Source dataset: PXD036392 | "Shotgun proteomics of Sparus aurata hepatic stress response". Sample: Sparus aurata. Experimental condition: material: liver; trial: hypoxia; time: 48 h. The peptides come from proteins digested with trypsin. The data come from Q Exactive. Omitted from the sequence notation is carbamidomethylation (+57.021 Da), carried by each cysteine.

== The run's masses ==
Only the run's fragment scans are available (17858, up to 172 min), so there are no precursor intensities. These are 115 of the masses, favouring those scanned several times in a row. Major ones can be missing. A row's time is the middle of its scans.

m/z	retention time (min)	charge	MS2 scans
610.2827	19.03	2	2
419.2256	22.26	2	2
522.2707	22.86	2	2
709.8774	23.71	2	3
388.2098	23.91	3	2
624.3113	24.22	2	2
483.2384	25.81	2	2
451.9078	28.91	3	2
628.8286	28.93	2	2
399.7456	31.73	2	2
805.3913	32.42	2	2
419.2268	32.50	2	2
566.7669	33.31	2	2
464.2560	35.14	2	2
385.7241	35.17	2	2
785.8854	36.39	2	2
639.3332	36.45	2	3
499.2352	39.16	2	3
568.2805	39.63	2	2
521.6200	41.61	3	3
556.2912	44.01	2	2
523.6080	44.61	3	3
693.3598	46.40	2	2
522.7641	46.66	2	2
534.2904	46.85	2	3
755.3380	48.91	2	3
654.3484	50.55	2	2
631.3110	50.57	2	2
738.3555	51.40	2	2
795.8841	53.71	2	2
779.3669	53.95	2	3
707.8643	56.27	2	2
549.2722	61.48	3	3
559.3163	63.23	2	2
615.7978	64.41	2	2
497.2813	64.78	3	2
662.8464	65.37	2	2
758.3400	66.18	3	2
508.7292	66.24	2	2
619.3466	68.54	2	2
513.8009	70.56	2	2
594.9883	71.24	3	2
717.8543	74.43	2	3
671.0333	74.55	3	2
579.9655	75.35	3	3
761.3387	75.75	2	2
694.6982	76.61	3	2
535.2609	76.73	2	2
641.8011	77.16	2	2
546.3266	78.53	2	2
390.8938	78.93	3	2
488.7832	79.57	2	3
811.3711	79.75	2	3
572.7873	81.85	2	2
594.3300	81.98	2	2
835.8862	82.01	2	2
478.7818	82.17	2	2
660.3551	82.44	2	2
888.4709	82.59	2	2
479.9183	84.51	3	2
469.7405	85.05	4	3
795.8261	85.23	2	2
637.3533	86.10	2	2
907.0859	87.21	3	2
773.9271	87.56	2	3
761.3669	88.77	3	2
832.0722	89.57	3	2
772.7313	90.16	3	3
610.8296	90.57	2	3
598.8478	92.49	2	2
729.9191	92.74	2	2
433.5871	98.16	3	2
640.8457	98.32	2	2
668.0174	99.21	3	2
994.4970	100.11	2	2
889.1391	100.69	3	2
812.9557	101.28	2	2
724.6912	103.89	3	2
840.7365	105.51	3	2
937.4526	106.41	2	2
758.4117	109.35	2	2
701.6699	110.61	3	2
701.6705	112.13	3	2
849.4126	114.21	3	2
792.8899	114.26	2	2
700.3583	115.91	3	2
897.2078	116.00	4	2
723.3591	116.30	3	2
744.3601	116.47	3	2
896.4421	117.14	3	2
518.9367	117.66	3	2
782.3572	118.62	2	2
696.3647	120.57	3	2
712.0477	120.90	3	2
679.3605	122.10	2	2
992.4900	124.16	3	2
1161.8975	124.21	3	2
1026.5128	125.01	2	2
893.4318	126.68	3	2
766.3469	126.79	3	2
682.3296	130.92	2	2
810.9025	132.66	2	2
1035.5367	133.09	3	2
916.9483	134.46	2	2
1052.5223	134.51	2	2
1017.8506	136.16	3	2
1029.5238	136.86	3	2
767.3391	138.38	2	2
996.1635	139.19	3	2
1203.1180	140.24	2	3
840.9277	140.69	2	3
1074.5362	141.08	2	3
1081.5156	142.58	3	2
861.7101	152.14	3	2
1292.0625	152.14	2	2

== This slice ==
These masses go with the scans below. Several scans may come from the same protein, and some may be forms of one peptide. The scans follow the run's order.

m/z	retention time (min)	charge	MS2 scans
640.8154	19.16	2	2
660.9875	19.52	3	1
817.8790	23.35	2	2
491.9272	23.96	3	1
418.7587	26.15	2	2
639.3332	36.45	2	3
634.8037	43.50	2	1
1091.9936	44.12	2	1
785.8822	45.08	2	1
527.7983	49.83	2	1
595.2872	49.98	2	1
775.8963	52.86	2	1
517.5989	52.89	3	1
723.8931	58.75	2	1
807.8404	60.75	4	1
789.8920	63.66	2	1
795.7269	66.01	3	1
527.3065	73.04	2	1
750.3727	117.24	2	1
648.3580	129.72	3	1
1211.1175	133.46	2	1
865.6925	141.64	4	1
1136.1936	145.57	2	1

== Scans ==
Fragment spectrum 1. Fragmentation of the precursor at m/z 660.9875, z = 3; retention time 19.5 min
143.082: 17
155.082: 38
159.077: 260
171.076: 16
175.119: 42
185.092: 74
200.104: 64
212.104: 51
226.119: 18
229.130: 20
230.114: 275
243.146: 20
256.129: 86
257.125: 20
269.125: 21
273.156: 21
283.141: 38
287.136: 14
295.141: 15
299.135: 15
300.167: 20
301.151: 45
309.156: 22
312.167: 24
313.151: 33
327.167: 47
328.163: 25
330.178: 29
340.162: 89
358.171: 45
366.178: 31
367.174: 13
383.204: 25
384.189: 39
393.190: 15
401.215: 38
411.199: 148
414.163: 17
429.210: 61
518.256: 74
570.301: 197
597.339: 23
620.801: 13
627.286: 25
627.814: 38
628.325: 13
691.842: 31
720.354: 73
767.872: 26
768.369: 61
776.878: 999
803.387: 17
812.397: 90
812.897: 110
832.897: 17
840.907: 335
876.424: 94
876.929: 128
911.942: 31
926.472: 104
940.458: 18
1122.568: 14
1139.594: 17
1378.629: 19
Peptide: TGAAGAP(+15.99)GQDGRP(+15.99)GPP(+15.99)GSVGAR (confidence 0.70) / TGAAGAP(+15.99)GQDGRPGP(+15.99)P(+15.99)GSVGAR (confidence 0.05)
Same sequence; the site is what is uncertain.
Protein: Collagen, type I, alpha 1a (col1a1a, A0A671YMN4), if the peptide is right
Assigned peaks, taking the likeliest candidate:
* 175.119 = y1
* 330.178 = y7^2
* 926.472 = y10
* 1139.594 = y12
* 570.301 = y12^2
* 627.814 = y13^2
* 691.842 = y14^2
* 720.354 = y15^2
* 776.878 = y16^2
* 812.397 = y17^2
* 840.907 = y18^2
* 876.424 = y19^2
* 911.942 = y20^2
* 940.458 = y21^2
* 159.077 = b2
* 230.114 = b3
* 301.151 = b4
* 358.171 = b5
* 429.210 = b6
* 229.130 = y2-NH3
* 1122.568 = y12-NH3
* 767.872 = y16-H2O^2
* 768.369 = y16-NH3^2
* 803.387 = y17-H2O^2
* 212.104 = b3-H2O
* 283.141 = b4-H2O
* 340.162 = b5-H2O
* 411.199 = b6-H2O
* 273.156 = a4
* 401.215 = a6
* 143.082 = int AA
* 155.082 = int GP
* 171.076 = int P(+15.99)G
* 185.092 = int AP(+15.99)
* 200.104 = int GAA
* 257.125 = int GAAG
* 299.135 = int P(+15.99)GQ
* 313.151 = int AGAP(+15.99)
* 414.163 = int P(+15.99)GQD
* 627.286 = int P(+15.99)GQDGR
* 812.897 = y17^2+i
* 876.929 = y19^2+i

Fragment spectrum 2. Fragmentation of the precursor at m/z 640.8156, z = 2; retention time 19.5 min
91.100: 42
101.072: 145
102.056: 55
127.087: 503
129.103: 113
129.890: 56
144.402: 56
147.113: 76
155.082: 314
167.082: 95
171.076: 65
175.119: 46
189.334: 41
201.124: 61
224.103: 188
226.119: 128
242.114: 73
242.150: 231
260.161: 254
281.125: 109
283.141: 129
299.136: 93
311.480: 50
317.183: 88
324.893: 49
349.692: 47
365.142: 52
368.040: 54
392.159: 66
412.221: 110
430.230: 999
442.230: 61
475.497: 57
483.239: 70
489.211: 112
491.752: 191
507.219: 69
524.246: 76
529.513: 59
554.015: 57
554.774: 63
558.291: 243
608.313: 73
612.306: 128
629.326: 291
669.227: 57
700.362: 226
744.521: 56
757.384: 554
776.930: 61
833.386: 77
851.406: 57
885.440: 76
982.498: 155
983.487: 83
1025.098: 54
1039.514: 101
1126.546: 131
Peptide: GPSGPQGAAGAP(+15.99)GP(+15.99)K (confidence 0.90)
Protein: Collagen, type I, alpha 1a (col1a1a, A0A671YMN4)
Assigned peaks:
* 147.113 = y1
* 260.161 = y2
* 317.183 = y3
* 430.230 = y4
* 558.291 = y6
* 629.326 = y7
* 700.362 = y8
* 757.384 = y9
* 885.440 = y10
* 982.498 = y11
* 491.752 = y11^2
* 1039.514 = y12
* 1126.546 = y13
* 612.306 = y14^2
* 155.082 = b2
* 242.114 = b3
* 299.136 = b4
* 524.246 = b6
* 851.406 = b11
* 129.103 = y1-H2O
* 242.150 = y2-H2O
* 412.221 = y4-H2O
* 483.239 = y11-NH3^2
* 554.774 = y13-H2O^2
* 224.103 = b3-H2O
* 281.125 = b4-H2O
* 507.219 = b6-NH3
* 833.386 = b11-H2O
* 127.087 = a2
* 171.076 = int P(+15.99)G
* 226.119 = int PQ
* 283.141 = int GPQ
* 101.072 = imm. Q

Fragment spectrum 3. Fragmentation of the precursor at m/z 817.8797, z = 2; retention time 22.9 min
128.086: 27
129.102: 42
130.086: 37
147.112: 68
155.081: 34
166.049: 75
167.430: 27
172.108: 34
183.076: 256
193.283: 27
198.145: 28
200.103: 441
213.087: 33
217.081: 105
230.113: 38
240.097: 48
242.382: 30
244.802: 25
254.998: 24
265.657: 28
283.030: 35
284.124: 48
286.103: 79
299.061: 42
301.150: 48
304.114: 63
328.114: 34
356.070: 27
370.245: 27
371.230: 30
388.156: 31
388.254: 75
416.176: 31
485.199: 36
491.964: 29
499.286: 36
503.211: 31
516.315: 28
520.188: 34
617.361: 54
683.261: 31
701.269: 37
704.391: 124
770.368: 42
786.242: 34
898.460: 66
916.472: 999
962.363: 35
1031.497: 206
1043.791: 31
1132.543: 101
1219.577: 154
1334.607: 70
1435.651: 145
Peptide: unknown

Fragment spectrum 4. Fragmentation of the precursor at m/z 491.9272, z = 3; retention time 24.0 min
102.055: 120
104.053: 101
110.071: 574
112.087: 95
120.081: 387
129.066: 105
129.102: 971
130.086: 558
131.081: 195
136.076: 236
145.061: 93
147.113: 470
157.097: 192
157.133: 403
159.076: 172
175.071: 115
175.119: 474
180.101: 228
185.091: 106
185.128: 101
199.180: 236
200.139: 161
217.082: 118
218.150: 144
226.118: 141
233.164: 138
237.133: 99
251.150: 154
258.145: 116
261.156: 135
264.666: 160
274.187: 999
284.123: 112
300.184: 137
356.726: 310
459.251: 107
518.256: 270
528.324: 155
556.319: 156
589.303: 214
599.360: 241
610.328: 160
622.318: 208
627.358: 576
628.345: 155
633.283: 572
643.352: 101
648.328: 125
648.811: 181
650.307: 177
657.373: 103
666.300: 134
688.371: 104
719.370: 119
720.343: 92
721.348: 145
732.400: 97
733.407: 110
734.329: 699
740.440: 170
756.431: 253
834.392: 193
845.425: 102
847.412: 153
Peptide: KRDGVALTDEDVR (confidence 0.99)
Protein: Thymidine phosphorylase (TYMP, A0A671W724)
Assigned peaks:
* 175.119 = y1
* 274.187 = y2
* 518.256 = y4
* 633.283 = y5
* 734.329 = y6
* 847.412 = y7
* 556.319 = b5
* 627.358 = b6
* 740.440 = b7
* 610.328 = b6-NH3
* 528.324 = a5
* 599.360 = a6
* 102.055 = imm. E
* 112.087 = imm. R-NH3

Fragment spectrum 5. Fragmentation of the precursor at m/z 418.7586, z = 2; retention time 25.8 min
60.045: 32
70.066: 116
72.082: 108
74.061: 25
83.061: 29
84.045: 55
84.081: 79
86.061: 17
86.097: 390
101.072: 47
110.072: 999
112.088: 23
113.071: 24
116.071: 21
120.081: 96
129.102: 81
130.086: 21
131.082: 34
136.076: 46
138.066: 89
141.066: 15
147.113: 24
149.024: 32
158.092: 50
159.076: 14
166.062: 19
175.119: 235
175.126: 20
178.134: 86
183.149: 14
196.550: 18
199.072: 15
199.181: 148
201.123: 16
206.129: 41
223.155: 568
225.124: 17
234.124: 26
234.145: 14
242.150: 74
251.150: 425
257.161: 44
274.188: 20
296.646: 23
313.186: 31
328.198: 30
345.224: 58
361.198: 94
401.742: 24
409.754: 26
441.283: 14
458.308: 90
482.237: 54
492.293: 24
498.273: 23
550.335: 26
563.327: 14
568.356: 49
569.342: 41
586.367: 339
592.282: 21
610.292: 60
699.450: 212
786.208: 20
Peptide: HLQLAVR (confidence 0.95)
Protein: Histone H2A (A0A671TSD9)
Assigned peaks:
* 175.119 = y1
* 274.188 = y2
* 345.224 = y3
* 458.308 = y4
* 586.367 = y5
* 699.450 = y6
* 251.150 = b2
* 492.293 = b4
* 563.327 = b5
* 158.092 = y1-NH3
* 257.161 = y2-NH3
* 328.198 = y3-NH3
* 441.283 = y4-NH3
* 569.342 = y5-NH3
* 361.198 = b3-H2O
* 223.155 = a2
* 409.754 = p-H2O^2
* 242.150 = int LQ
* 313.186 = int QLA
* 72.082 = imm. V
* 84.045 = imm. Q-NH3
* 86.097 = imm. L/I
* 101.072 = imm. Q
* 110.072 = imm. H
* 112.088 = imm. R-NH3

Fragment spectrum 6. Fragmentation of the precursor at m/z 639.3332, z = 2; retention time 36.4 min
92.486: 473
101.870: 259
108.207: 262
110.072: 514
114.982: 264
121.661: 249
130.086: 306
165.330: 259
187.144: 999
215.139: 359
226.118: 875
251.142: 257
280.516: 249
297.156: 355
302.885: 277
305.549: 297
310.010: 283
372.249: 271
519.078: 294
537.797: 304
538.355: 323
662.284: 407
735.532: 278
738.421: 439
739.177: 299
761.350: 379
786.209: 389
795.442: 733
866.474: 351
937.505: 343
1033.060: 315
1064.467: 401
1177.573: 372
Peptide: GEPGAAGPLGPAGAR (confidence 0.90)
Protein: Collagen, type I, alpha 1a (col1a1a, A0A671YMN4)
Assigned peaks:
* 738.421 = y8
* 795.442 = y9
* 866.474 = y10
* 937.505 = y11
* 537.797 = y13-NH3^2

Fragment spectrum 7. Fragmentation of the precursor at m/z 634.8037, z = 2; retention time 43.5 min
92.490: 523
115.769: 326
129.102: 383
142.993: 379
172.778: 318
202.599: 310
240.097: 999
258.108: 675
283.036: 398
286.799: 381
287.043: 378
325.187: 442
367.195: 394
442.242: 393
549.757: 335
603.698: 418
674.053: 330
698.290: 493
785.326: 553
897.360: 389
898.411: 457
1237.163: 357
Peptide: EQILSSEDYGK (confidence 0.99)
Protein: Spectrin beta chain (SPTBN1, A0A671WI59)
Assigned peaks:
* 367.195 = y3
* 698.290 = y6
* 785.326 = y7
* 898.411 = y8
* 258.108 = b2
* 129.102 = y1-H2O
* 240.097 = b2-H2O

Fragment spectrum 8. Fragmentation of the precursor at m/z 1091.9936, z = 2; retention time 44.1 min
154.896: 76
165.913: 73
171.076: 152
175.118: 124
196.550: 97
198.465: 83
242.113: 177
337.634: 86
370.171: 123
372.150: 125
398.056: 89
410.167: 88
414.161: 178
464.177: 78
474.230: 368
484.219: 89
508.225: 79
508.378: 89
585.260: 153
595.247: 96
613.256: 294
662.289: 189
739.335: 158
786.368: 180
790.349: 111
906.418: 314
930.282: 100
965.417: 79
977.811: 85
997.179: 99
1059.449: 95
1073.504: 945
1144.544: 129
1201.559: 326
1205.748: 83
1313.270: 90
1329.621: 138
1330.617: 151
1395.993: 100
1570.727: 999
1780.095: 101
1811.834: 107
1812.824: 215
Peptide: GDAGAP(+15.99)GAP(+15.99)GAQGAP(+15.99)GLQGMP(+15.99)GER (confidence 0.40)
Protein: Collagen, type I, alpha 1a (col1a1a, A0A671YMN4), if the peptide is right
Assigned peaks:
* 175.118 = y1
* 474.230 = y4
* 662.289 = y6
* 790.349 = y7
* 1073.504 = y10
* 1144.544 = y11
* 1201.559 = y12
* 1329.621 = y13
* 1570.727 = y16
* 1811.834 = y19
* 906.418 = y19^2
* 372.150 = b5
* 613.256 = b8
* 595.247 = b8-H2O
* 585.260 = a8
* 171.076 = int P(+15.99)G
* 242.113 = int GAP(+15.99)
* 370.171 = int P(+15.99)GAQ
* 1330.617 = y13+i
* 1812.824 = y19+i

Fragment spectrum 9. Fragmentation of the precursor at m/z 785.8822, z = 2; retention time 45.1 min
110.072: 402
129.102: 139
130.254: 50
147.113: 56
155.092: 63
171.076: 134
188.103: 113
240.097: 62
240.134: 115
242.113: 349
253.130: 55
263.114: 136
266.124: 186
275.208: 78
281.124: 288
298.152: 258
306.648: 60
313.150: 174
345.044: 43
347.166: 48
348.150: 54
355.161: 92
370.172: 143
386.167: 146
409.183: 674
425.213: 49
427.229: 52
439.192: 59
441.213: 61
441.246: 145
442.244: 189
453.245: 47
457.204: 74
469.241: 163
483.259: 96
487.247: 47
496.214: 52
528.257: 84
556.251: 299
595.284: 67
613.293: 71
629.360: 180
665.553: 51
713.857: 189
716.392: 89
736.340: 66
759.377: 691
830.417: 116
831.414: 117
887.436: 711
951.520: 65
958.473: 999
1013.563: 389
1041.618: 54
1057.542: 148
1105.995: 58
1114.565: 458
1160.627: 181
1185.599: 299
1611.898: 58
Peptide: GSP(+15.99)GAAGVAGAP(+15.99)GFP(+15.99)GPR (confidence 0.65)
Protein: Collagen, type I, alpha 1a (col1a1a, A0A671YMN4), if the peptide is right
Assigned peaks:
* 442.244 = y4
* 759.377 = y7
* 830.417 = y8
* 887.436 = y9
* 958.473 = y10
* 1057.542 = y11
* 1114.565 = y12
* 1185.599 = y13
* 713.857 = y16^2
* 386.167 = b5
* 457.204 = b6
* 613.293 = b8
* 425.213 = y4-NH3
* 240.097 = b3-H2O
* 439.192 = b6-H2O
* 496.214 = b7-H2O
* 595.284 = b8-H2O
* 171.076 = int P(+15.99)G
* 242.113 = int P(+15.99)GA
* 313.150 = int P(+15.99)GAA
* 370.172 = int P(+15.99)GAAG
* 469.241 = int P(+15.99)GAAGV
* 831.414 = y8+i

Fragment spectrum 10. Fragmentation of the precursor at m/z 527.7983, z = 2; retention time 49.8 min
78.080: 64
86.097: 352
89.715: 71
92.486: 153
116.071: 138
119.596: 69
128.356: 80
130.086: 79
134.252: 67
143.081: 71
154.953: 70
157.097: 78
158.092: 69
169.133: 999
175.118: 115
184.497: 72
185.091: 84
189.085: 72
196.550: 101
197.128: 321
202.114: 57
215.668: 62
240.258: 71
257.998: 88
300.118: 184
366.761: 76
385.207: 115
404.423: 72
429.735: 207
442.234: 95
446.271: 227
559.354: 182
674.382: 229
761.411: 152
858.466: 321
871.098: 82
Peptide: PVPSDIAISR (confidence 0.99)
Protein: C-1-tetrahydrofolate synthase, cytoplasmic (MTHFD1, A0A671XDP2)
Assigned peaks:
* 175.118 = y1
* 446.271 = y4
* 559.354 = y5
* 674.382 = y6
* 761.411 = y7
* 858.466 = y8
* 429.735 = y8^2
* 197.128 = b2
* 158.092 = y1-NH3
* 169.133 = a2
* 157.097 = int PS-CO
* 185.091 = int PS
* 300.118 = int PSD
* 86.097 = imm. L/I

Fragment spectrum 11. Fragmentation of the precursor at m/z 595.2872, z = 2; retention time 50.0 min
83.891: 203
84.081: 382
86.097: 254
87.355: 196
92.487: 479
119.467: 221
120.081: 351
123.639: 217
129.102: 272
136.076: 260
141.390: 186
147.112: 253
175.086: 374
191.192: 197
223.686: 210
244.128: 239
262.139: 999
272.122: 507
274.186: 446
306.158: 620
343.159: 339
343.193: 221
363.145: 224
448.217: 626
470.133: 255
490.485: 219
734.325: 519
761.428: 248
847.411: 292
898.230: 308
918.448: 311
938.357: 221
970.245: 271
Against scan 4, the neutral mass is about 284.20 Da lighter. Recurring here: scan 4's y2, y6 and y7. Moved by the same mass: scan 4's b5 to 272.122 (b3 here), b6 to 343.159 (b4 here).
Peptide: DGVALTDEDVR (confidence 0.90)
Protein: Thymidine phosphorylase (TYMP, A0A671W724)
Assigned peaks:
* 274.186 = y2
* 734.325 = y6
* 847.411 = y7
* 918.448 = y8
* 272.122 = b3
* 343.159 = b4
* 244.128 = a3
* 86.097 = imm. L/I

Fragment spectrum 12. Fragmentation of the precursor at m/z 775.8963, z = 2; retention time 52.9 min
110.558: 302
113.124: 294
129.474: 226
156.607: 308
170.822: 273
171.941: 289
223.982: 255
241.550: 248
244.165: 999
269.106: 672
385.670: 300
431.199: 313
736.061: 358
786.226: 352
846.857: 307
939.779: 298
Peptide: MHGGGPTVTAGMPLPK (confidence 0.60)
Protein: C-1-tetrahydrofolate synthase, cytoplasmic (MTHFD1, A0A671XDP2), if the peptide is right
Assigned peaks:
* 244.165 = y2
* 269.106 = b2

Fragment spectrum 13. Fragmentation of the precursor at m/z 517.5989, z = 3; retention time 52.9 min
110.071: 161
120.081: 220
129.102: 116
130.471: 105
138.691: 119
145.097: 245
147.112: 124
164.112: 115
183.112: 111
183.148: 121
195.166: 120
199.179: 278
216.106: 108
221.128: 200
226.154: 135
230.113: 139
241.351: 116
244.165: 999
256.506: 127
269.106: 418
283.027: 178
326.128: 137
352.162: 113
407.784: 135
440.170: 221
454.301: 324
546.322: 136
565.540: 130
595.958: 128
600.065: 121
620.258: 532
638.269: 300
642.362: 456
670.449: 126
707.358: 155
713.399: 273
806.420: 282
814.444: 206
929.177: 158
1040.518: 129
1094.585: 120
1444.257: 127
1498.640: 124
Peptide: MHGGGPTVTAGMPLPK (confidence 0.99)
Protein: C-1-tetrahydrofolate synthase, cytoplasmic (MTHFD1, A0A671XDP2)
Assigned peaks:
* 147.112 = y1
* 244.165 = y2
* 454.301 = y4
* 642.362 = y6
* 713.399 = y7
* 814.444 = y8
* 269.106 = b2
* 326.128 = b3
* 440.170 = b5
* 638.269 = b7
* 129.102 = y1-H2O
* 226.154 = y2-H2O
* 1094.585 = y11-NH3
* 620.258 = b7-H2O
* 230.113 = int TAG
* 110.071 = imm. H

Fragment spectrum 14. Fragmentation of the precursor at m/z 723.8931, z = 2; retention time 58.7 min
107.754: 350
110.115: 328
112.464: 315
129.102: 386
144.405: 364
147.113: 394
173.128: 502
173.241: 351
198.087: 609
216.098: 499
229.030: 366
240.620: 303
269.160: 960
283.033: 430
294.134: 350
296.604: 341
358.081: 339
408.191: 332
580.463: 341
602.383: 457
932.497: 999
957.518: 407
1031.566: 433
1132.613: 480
Peptide: GGTVTVTNDGATILK (confidence 0.90)
Protein: T-complex protein 1 subunit beta (CCT2, A0A671W8P1)
Assigned peaks:
* 147.113 = y1
* 602.383 = y6
* 932.497 = y9
* 1031.566 = y10
* 1132.613 = y11
* 216.098 = b3
* 129.102 = y1-H2O
* 198.087 = b3-H2O

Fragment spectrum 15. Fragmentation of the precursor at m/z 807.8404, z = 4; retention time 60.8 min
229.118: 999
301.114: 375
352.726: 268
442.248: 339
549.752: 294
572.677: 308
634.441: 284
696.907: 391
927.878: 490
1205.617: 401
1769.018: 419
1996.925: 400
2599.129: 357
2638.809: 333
Peptide: VEIGGDAQTTDGTEPSHM(+15.99)HYENDENYFR (confidence 0.60)
Protein: Galactocerebrosidase (GALC, A0A671XEL4), if the peptide is right
Assigned peaks:
* 927.878 = y14^2
* 229.118 = b2
* 301.114 = int GGDA

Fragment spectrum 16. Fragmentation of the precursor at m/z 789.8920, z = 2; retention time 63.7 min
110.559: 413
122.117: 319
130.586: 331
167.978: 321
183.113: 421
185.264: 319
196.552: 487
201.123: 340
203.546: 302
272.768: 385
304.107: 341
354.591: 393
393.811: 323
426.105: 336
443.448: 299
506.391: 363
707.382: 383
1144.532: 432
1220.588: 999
Peptide: LSASPTAEDLAYANR (confidence 0.60)
Protein: Alpha-2-macroglobulin domain-containing protein (LOC115568597, A0A671V1M2), if the peptide is right
Assigned peaks:
* 707.382 = y6
* 1220.588 = y11
* 201.123 = b2
* 183.113 = b2-H2O

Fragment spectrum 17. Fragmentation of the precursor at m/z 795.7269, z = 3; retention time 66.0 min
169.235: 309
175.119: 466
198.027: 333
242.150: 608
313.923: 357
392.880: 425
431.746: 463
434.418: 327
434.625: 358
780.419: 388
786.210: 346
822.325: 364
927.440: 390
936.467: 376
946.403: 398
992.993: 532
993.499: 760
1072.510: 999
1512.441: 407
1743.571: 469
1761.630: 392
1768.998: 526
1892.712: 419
Peptide: unidentified

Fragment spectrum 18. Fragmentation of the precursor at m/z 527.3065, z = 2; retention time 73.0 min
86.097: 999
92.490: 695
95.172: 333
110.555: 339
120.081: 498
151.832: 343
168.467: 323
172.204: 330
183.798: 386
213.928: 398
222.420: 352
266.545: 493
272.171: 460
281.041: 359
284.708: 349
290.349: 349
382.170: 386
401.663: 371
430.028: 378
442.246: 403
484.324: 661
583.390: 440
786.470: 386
Peptide: ASPSQVVLPR (confidence 0.80)
Protein: Spectrin beta chain (LOC115595421, A0A671URU8), if the peptide is right
Assigned peaks:
* 272.171 = y2
* 484.324 = y4
* 583.390 = y5
* 86.097 = imm. L/I

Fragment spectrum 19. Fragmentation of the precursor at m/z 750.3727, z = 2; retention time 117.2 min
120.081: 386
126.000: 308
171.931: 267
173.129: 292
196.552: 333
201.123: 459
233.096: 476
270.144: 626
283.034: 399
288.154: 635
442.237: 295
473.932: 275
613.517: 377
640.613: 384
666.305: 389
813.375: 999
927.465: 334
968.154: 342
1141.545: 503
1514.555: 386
Peptide: SSLANTIFGEDAFK (confidence 0.90)
Protein: AIG1-type G domain-containing protein (A0A671UTI9)
Assigned peaks:
* 666.305 = y6
* 813.375 = y7
* 1141.545 = y10
* 288.154 = b3
* 270.144 = b3-H2O
* 173.129 = int SL-CO
* 201.123 = int SL
* 120.081 = imm. F

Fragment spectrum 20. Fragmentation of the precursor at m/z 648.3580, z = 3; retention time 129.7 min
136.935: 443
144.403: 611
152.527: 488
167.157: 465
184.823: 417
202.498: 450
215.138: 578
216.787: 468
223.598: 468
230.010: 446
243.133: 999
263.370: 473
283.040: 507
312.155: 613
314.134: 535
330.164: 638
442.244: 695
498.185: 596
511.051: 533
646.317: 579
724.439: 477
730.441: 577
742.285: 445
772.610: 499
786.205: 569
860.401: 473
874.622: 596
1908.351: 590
Peptide: LESIPGFNINQSAAQILK (confidence 0.60)
Protein: Thymidine phosphorylase (TYMP, A0A671W724), if the peptide is right
Assigned peaks:
* 730.441 = y7
* 243.133 = b2
* 330.164 = b3
* 312.155 = b3-H2O
* 215.138 = a2

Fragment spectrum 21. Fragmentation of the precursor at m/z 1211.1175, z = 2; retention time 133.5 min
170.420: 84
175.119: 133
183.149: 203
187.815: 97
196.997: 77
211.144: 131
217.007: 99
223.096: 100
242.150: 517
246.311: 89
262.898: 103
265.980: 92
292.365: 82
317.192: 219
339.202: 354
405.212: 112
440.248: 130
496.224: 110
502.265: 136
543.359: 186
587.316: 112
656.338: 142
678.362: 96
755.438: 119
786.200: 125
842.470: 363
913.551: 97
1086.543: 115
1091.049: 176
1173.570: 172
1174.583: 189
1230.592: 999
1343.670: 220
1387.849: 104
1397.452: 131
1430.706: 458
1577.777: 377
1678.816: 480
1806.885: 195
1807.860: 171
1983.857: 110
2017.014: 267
Peptide: LQYPIQTFSIGSEDSPDIIAAR (confidence 0.99)
Protein: Asparagine synthetase [glutamine-hydrolyzing] (ASNS, A0A671WEI7)
Assigned peaks:
* 175.119 = y1
* 317.192 = y3
* 543.359 = y5
* 755.438 = y7
* 842.470 = y8
* 1086.543 = y10
* 1173.570 = y11
* 1230.592 = y12
* 1343.670 = y13
* 1430.706 = y14
* 1577.777 = y15
* 1678.816 = y16
* 1806.885 = y17
* 2017.014 = y19
* 242.150 = b2
* 405.212 = b3
* 502.265 = b4
* 183.149 = int PI-CO
* 211.144 = int PI
* 339.202 = int PIQ
* 440.248 = int PIQT
* 587.316 = int PIQTF
* 1174.583 = y11+i

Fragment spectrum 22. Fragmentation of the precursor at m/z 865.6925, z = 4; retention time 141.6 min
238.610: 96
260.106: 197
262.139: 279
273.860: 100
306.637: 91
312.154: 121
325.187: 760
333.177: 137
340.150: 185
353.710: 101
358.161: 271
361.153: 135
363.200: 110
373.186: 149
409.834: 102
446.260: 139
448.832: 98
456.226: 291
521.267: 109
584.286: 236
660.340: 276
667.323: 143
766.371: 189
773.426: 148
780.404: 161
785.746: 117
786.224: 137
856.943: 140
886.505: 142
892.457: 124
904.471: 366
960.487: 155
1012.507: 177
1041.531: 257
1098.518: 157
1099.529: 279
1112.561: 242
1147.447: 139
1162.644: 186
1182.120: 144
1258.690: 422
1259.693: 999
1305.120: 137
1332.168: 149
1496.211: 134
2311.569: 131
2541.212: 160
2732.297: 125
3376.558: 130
Peptide: PNLMQTLEGNPVFVHAGPFANIAHGNSSILADK (confidence 0.90)
Protein: C-1-tetrahydrofolate synthase, cytoplasmic (MTHFD1, A0A671XDP2)
Assigned peaks:
* 262.139 = y2
* 333.177 = y3
* 446.260 = y4
* 904.471 = y9
* 1041.531 = y10
* 521.267 = y10^2
* 1112.561 = y11
* 960.487 = y19^2
* 325.187 = b3
* 456.226 = b4
* 584.286 = b5
* 1098.518 = b10
* 667.323 = b6-H2O
* 780.404 = b7-H2O
* 361.153 = int MQT
* 373.186 = int AGPF

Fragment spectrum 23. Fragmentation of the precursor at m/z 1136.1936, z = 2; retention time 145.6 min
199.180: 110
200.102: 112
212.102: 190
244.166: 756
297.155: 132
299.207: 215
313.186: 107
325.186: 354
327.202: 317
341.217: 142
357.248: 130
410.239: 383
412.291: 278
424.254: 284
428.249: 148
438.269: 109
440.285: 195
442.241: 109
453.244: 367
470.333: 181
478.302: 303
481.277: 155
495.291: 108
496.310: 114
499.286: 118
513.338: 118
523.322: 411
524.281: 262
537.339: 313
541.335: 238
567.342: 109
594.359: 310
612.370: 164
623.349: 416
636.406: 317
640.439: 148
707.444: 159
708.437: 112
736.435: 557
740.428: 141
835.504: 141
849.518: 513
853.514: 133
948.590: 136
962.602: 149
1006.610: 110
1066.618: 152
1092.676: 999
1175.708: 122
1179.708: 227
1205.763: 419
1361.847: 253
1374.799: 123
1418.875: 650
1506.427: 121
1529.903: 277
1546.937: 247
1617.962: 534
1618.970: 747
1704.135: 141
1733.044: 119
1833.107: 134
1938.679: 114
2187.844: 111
Peptide: LLGGVTIAQGGVLPNIQAVLLPK (confidence 0.99)
Protein: Histone H2A (A0A671TSD9)
Assigned peaks:
* 244.166 = y2
* 357.248 = y3
* 470.333 = y4
* 640.439 = y6
* 1092.676 = y10
* 1205.763 = y11
* 1361.847 = y13
* 1418.875 = y14
* 1546.937 = y15
* 1617.962 = y16
* 341.217 = b4
* 440.285 = b5
* 541.335 = b6
* 853.514 = b9
* 1066.618 = b12
* 1179.708 = b13
* 1529.903 = y15-NH3
* 523.322 = b6-H2O
* 636.406 = b7-H2O
* 707.444 = b8-H2O
* 835.504 = b9-H2O
* 199.180 = a2
* 412.291 = a5
* 513.338 = a6
* 200.102 = int AQ
* 212.102 = int PN
* 313.186 = int IAQ
* 325.186 = int LPN
* 327.202 = int LGGV
* 424.254 = int VLPN
* 438.269 = int LPNI
* 453.244 = int PNIQ
* 524.281 = int PNIQA
* 623.349 = int PNIQAV
* 1618.970 = y16+i

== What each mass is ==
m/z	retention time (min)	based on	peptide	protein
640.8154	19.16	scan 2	GPSGPQGAAGAP(+15.99)GP(+15.99)K	col1a1a
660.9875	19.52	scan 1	TGAAGAP(+15.99)GQDGRP(+15.99)GPP(+15.99)GSVGAR (uncertain)	col1a1a, if the peptide is right
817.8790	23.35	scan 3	unassigned	-
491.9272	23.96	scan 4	KRDGVALTDEDVR	TYMP
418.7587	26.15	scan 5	HLQLAVR	Histone H2A (A0A671TSD9)
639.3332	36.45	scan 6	GEPGAAGPLGPAGAR	col1a1a
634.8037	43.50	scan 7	EQILSSEDYGK	SPTBN1
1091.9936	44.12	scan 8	GDAGAP(+15.99)GAP(+15.99)GAQGAP(+15.99)GLQGMP(+15.99)GER (only a guess)	col1a1a, if the peptide is right
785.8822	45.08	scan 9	GSP(+15.99)GAAGVAGAP(+15.99)GFP(+15.99)GPR (uncertain)	col1a1a, if the peptide is right
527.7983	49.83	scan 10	PVPSDIAISR	MTHFD1
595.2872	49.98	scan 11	DGVALTDEDVR	TYMP
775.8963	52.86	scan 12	MHGGGPTVTAGMPLPK (uncertain)	MTHFD1, if the peptide is right
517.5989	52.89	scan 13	MHGGGPTVTAGMPLPK	MTHFD1
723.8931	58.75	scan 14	GGTVTVTNDGATILK	CCT2
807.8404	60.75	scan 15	VEIGGDAQTTDGTEPSHM(+15.99)HYENDENYFR (uncertain)	GALC, if the peptide is right
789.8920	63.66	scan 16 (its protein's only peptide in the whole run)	LSASPTAEDLAYANR (uncertain)	Alpha-2-macroglobulin domain-containing protein (A0A671V1M2), if the peptide is right (rests on one peptide)
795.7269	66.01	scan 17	unassigned	-
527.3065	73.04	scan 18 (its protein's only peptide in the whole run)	ASPSQVVLPR (uncertain)	Spectrin beta chain (A0A671URU8), if the peptide is right (rests on one peptide)
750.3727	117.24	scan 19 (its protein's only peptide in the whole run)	SSLANTIFGEDAFK	AIG1-type G domain-containing protein (A0A671UTI9) (rests on one peptide)
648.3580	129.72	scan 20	LESIPGFNINQSAAQILK (uncertain)	TYMP, if the peptide is right
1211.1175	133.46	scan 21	LQYPIQTFSIGSEDSPDIIAAR	ASNS
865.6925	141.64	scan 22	PNLMQTLEGNPVFVHAGPFANIAHGNSSILADK	MTHFD1
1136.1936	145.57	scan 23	LLGGVTIAQGGVLPNIQAVLLPK	Histone H2A (A0A671TSD9)

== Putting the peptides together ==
- Scans 2 and 6: 2 peptides of Collagen, type I, alpha 1a (col1a1a, A0A671YMN4). These scans cover residues 398-412 and 764-778 of its 1445 residues. Scans 1, 8 and 9 may belong here too.
- Scans 4 and 11: 2 peptides of Thymidine phosphorylase (TYMP, A0A671W724). These scans cover residues 45-57 of its 483 residues. Scan 20 may belong here too.
- Scans 5 and 23: 2 peptides of Histone H2A (A0A671TSD9). These scans cover residues 200-206 and 214-236 of its 245 residues.
- Scans 10, 13 and 22: 3 peptides of C-1-tetrahydrofolate synthase, cytoplasmic (MTHFD1, A0A671XDP2). These scans cover residues 314-323, 620-652 and 705-720 of its 934 residues. Scan 12 may belong here too.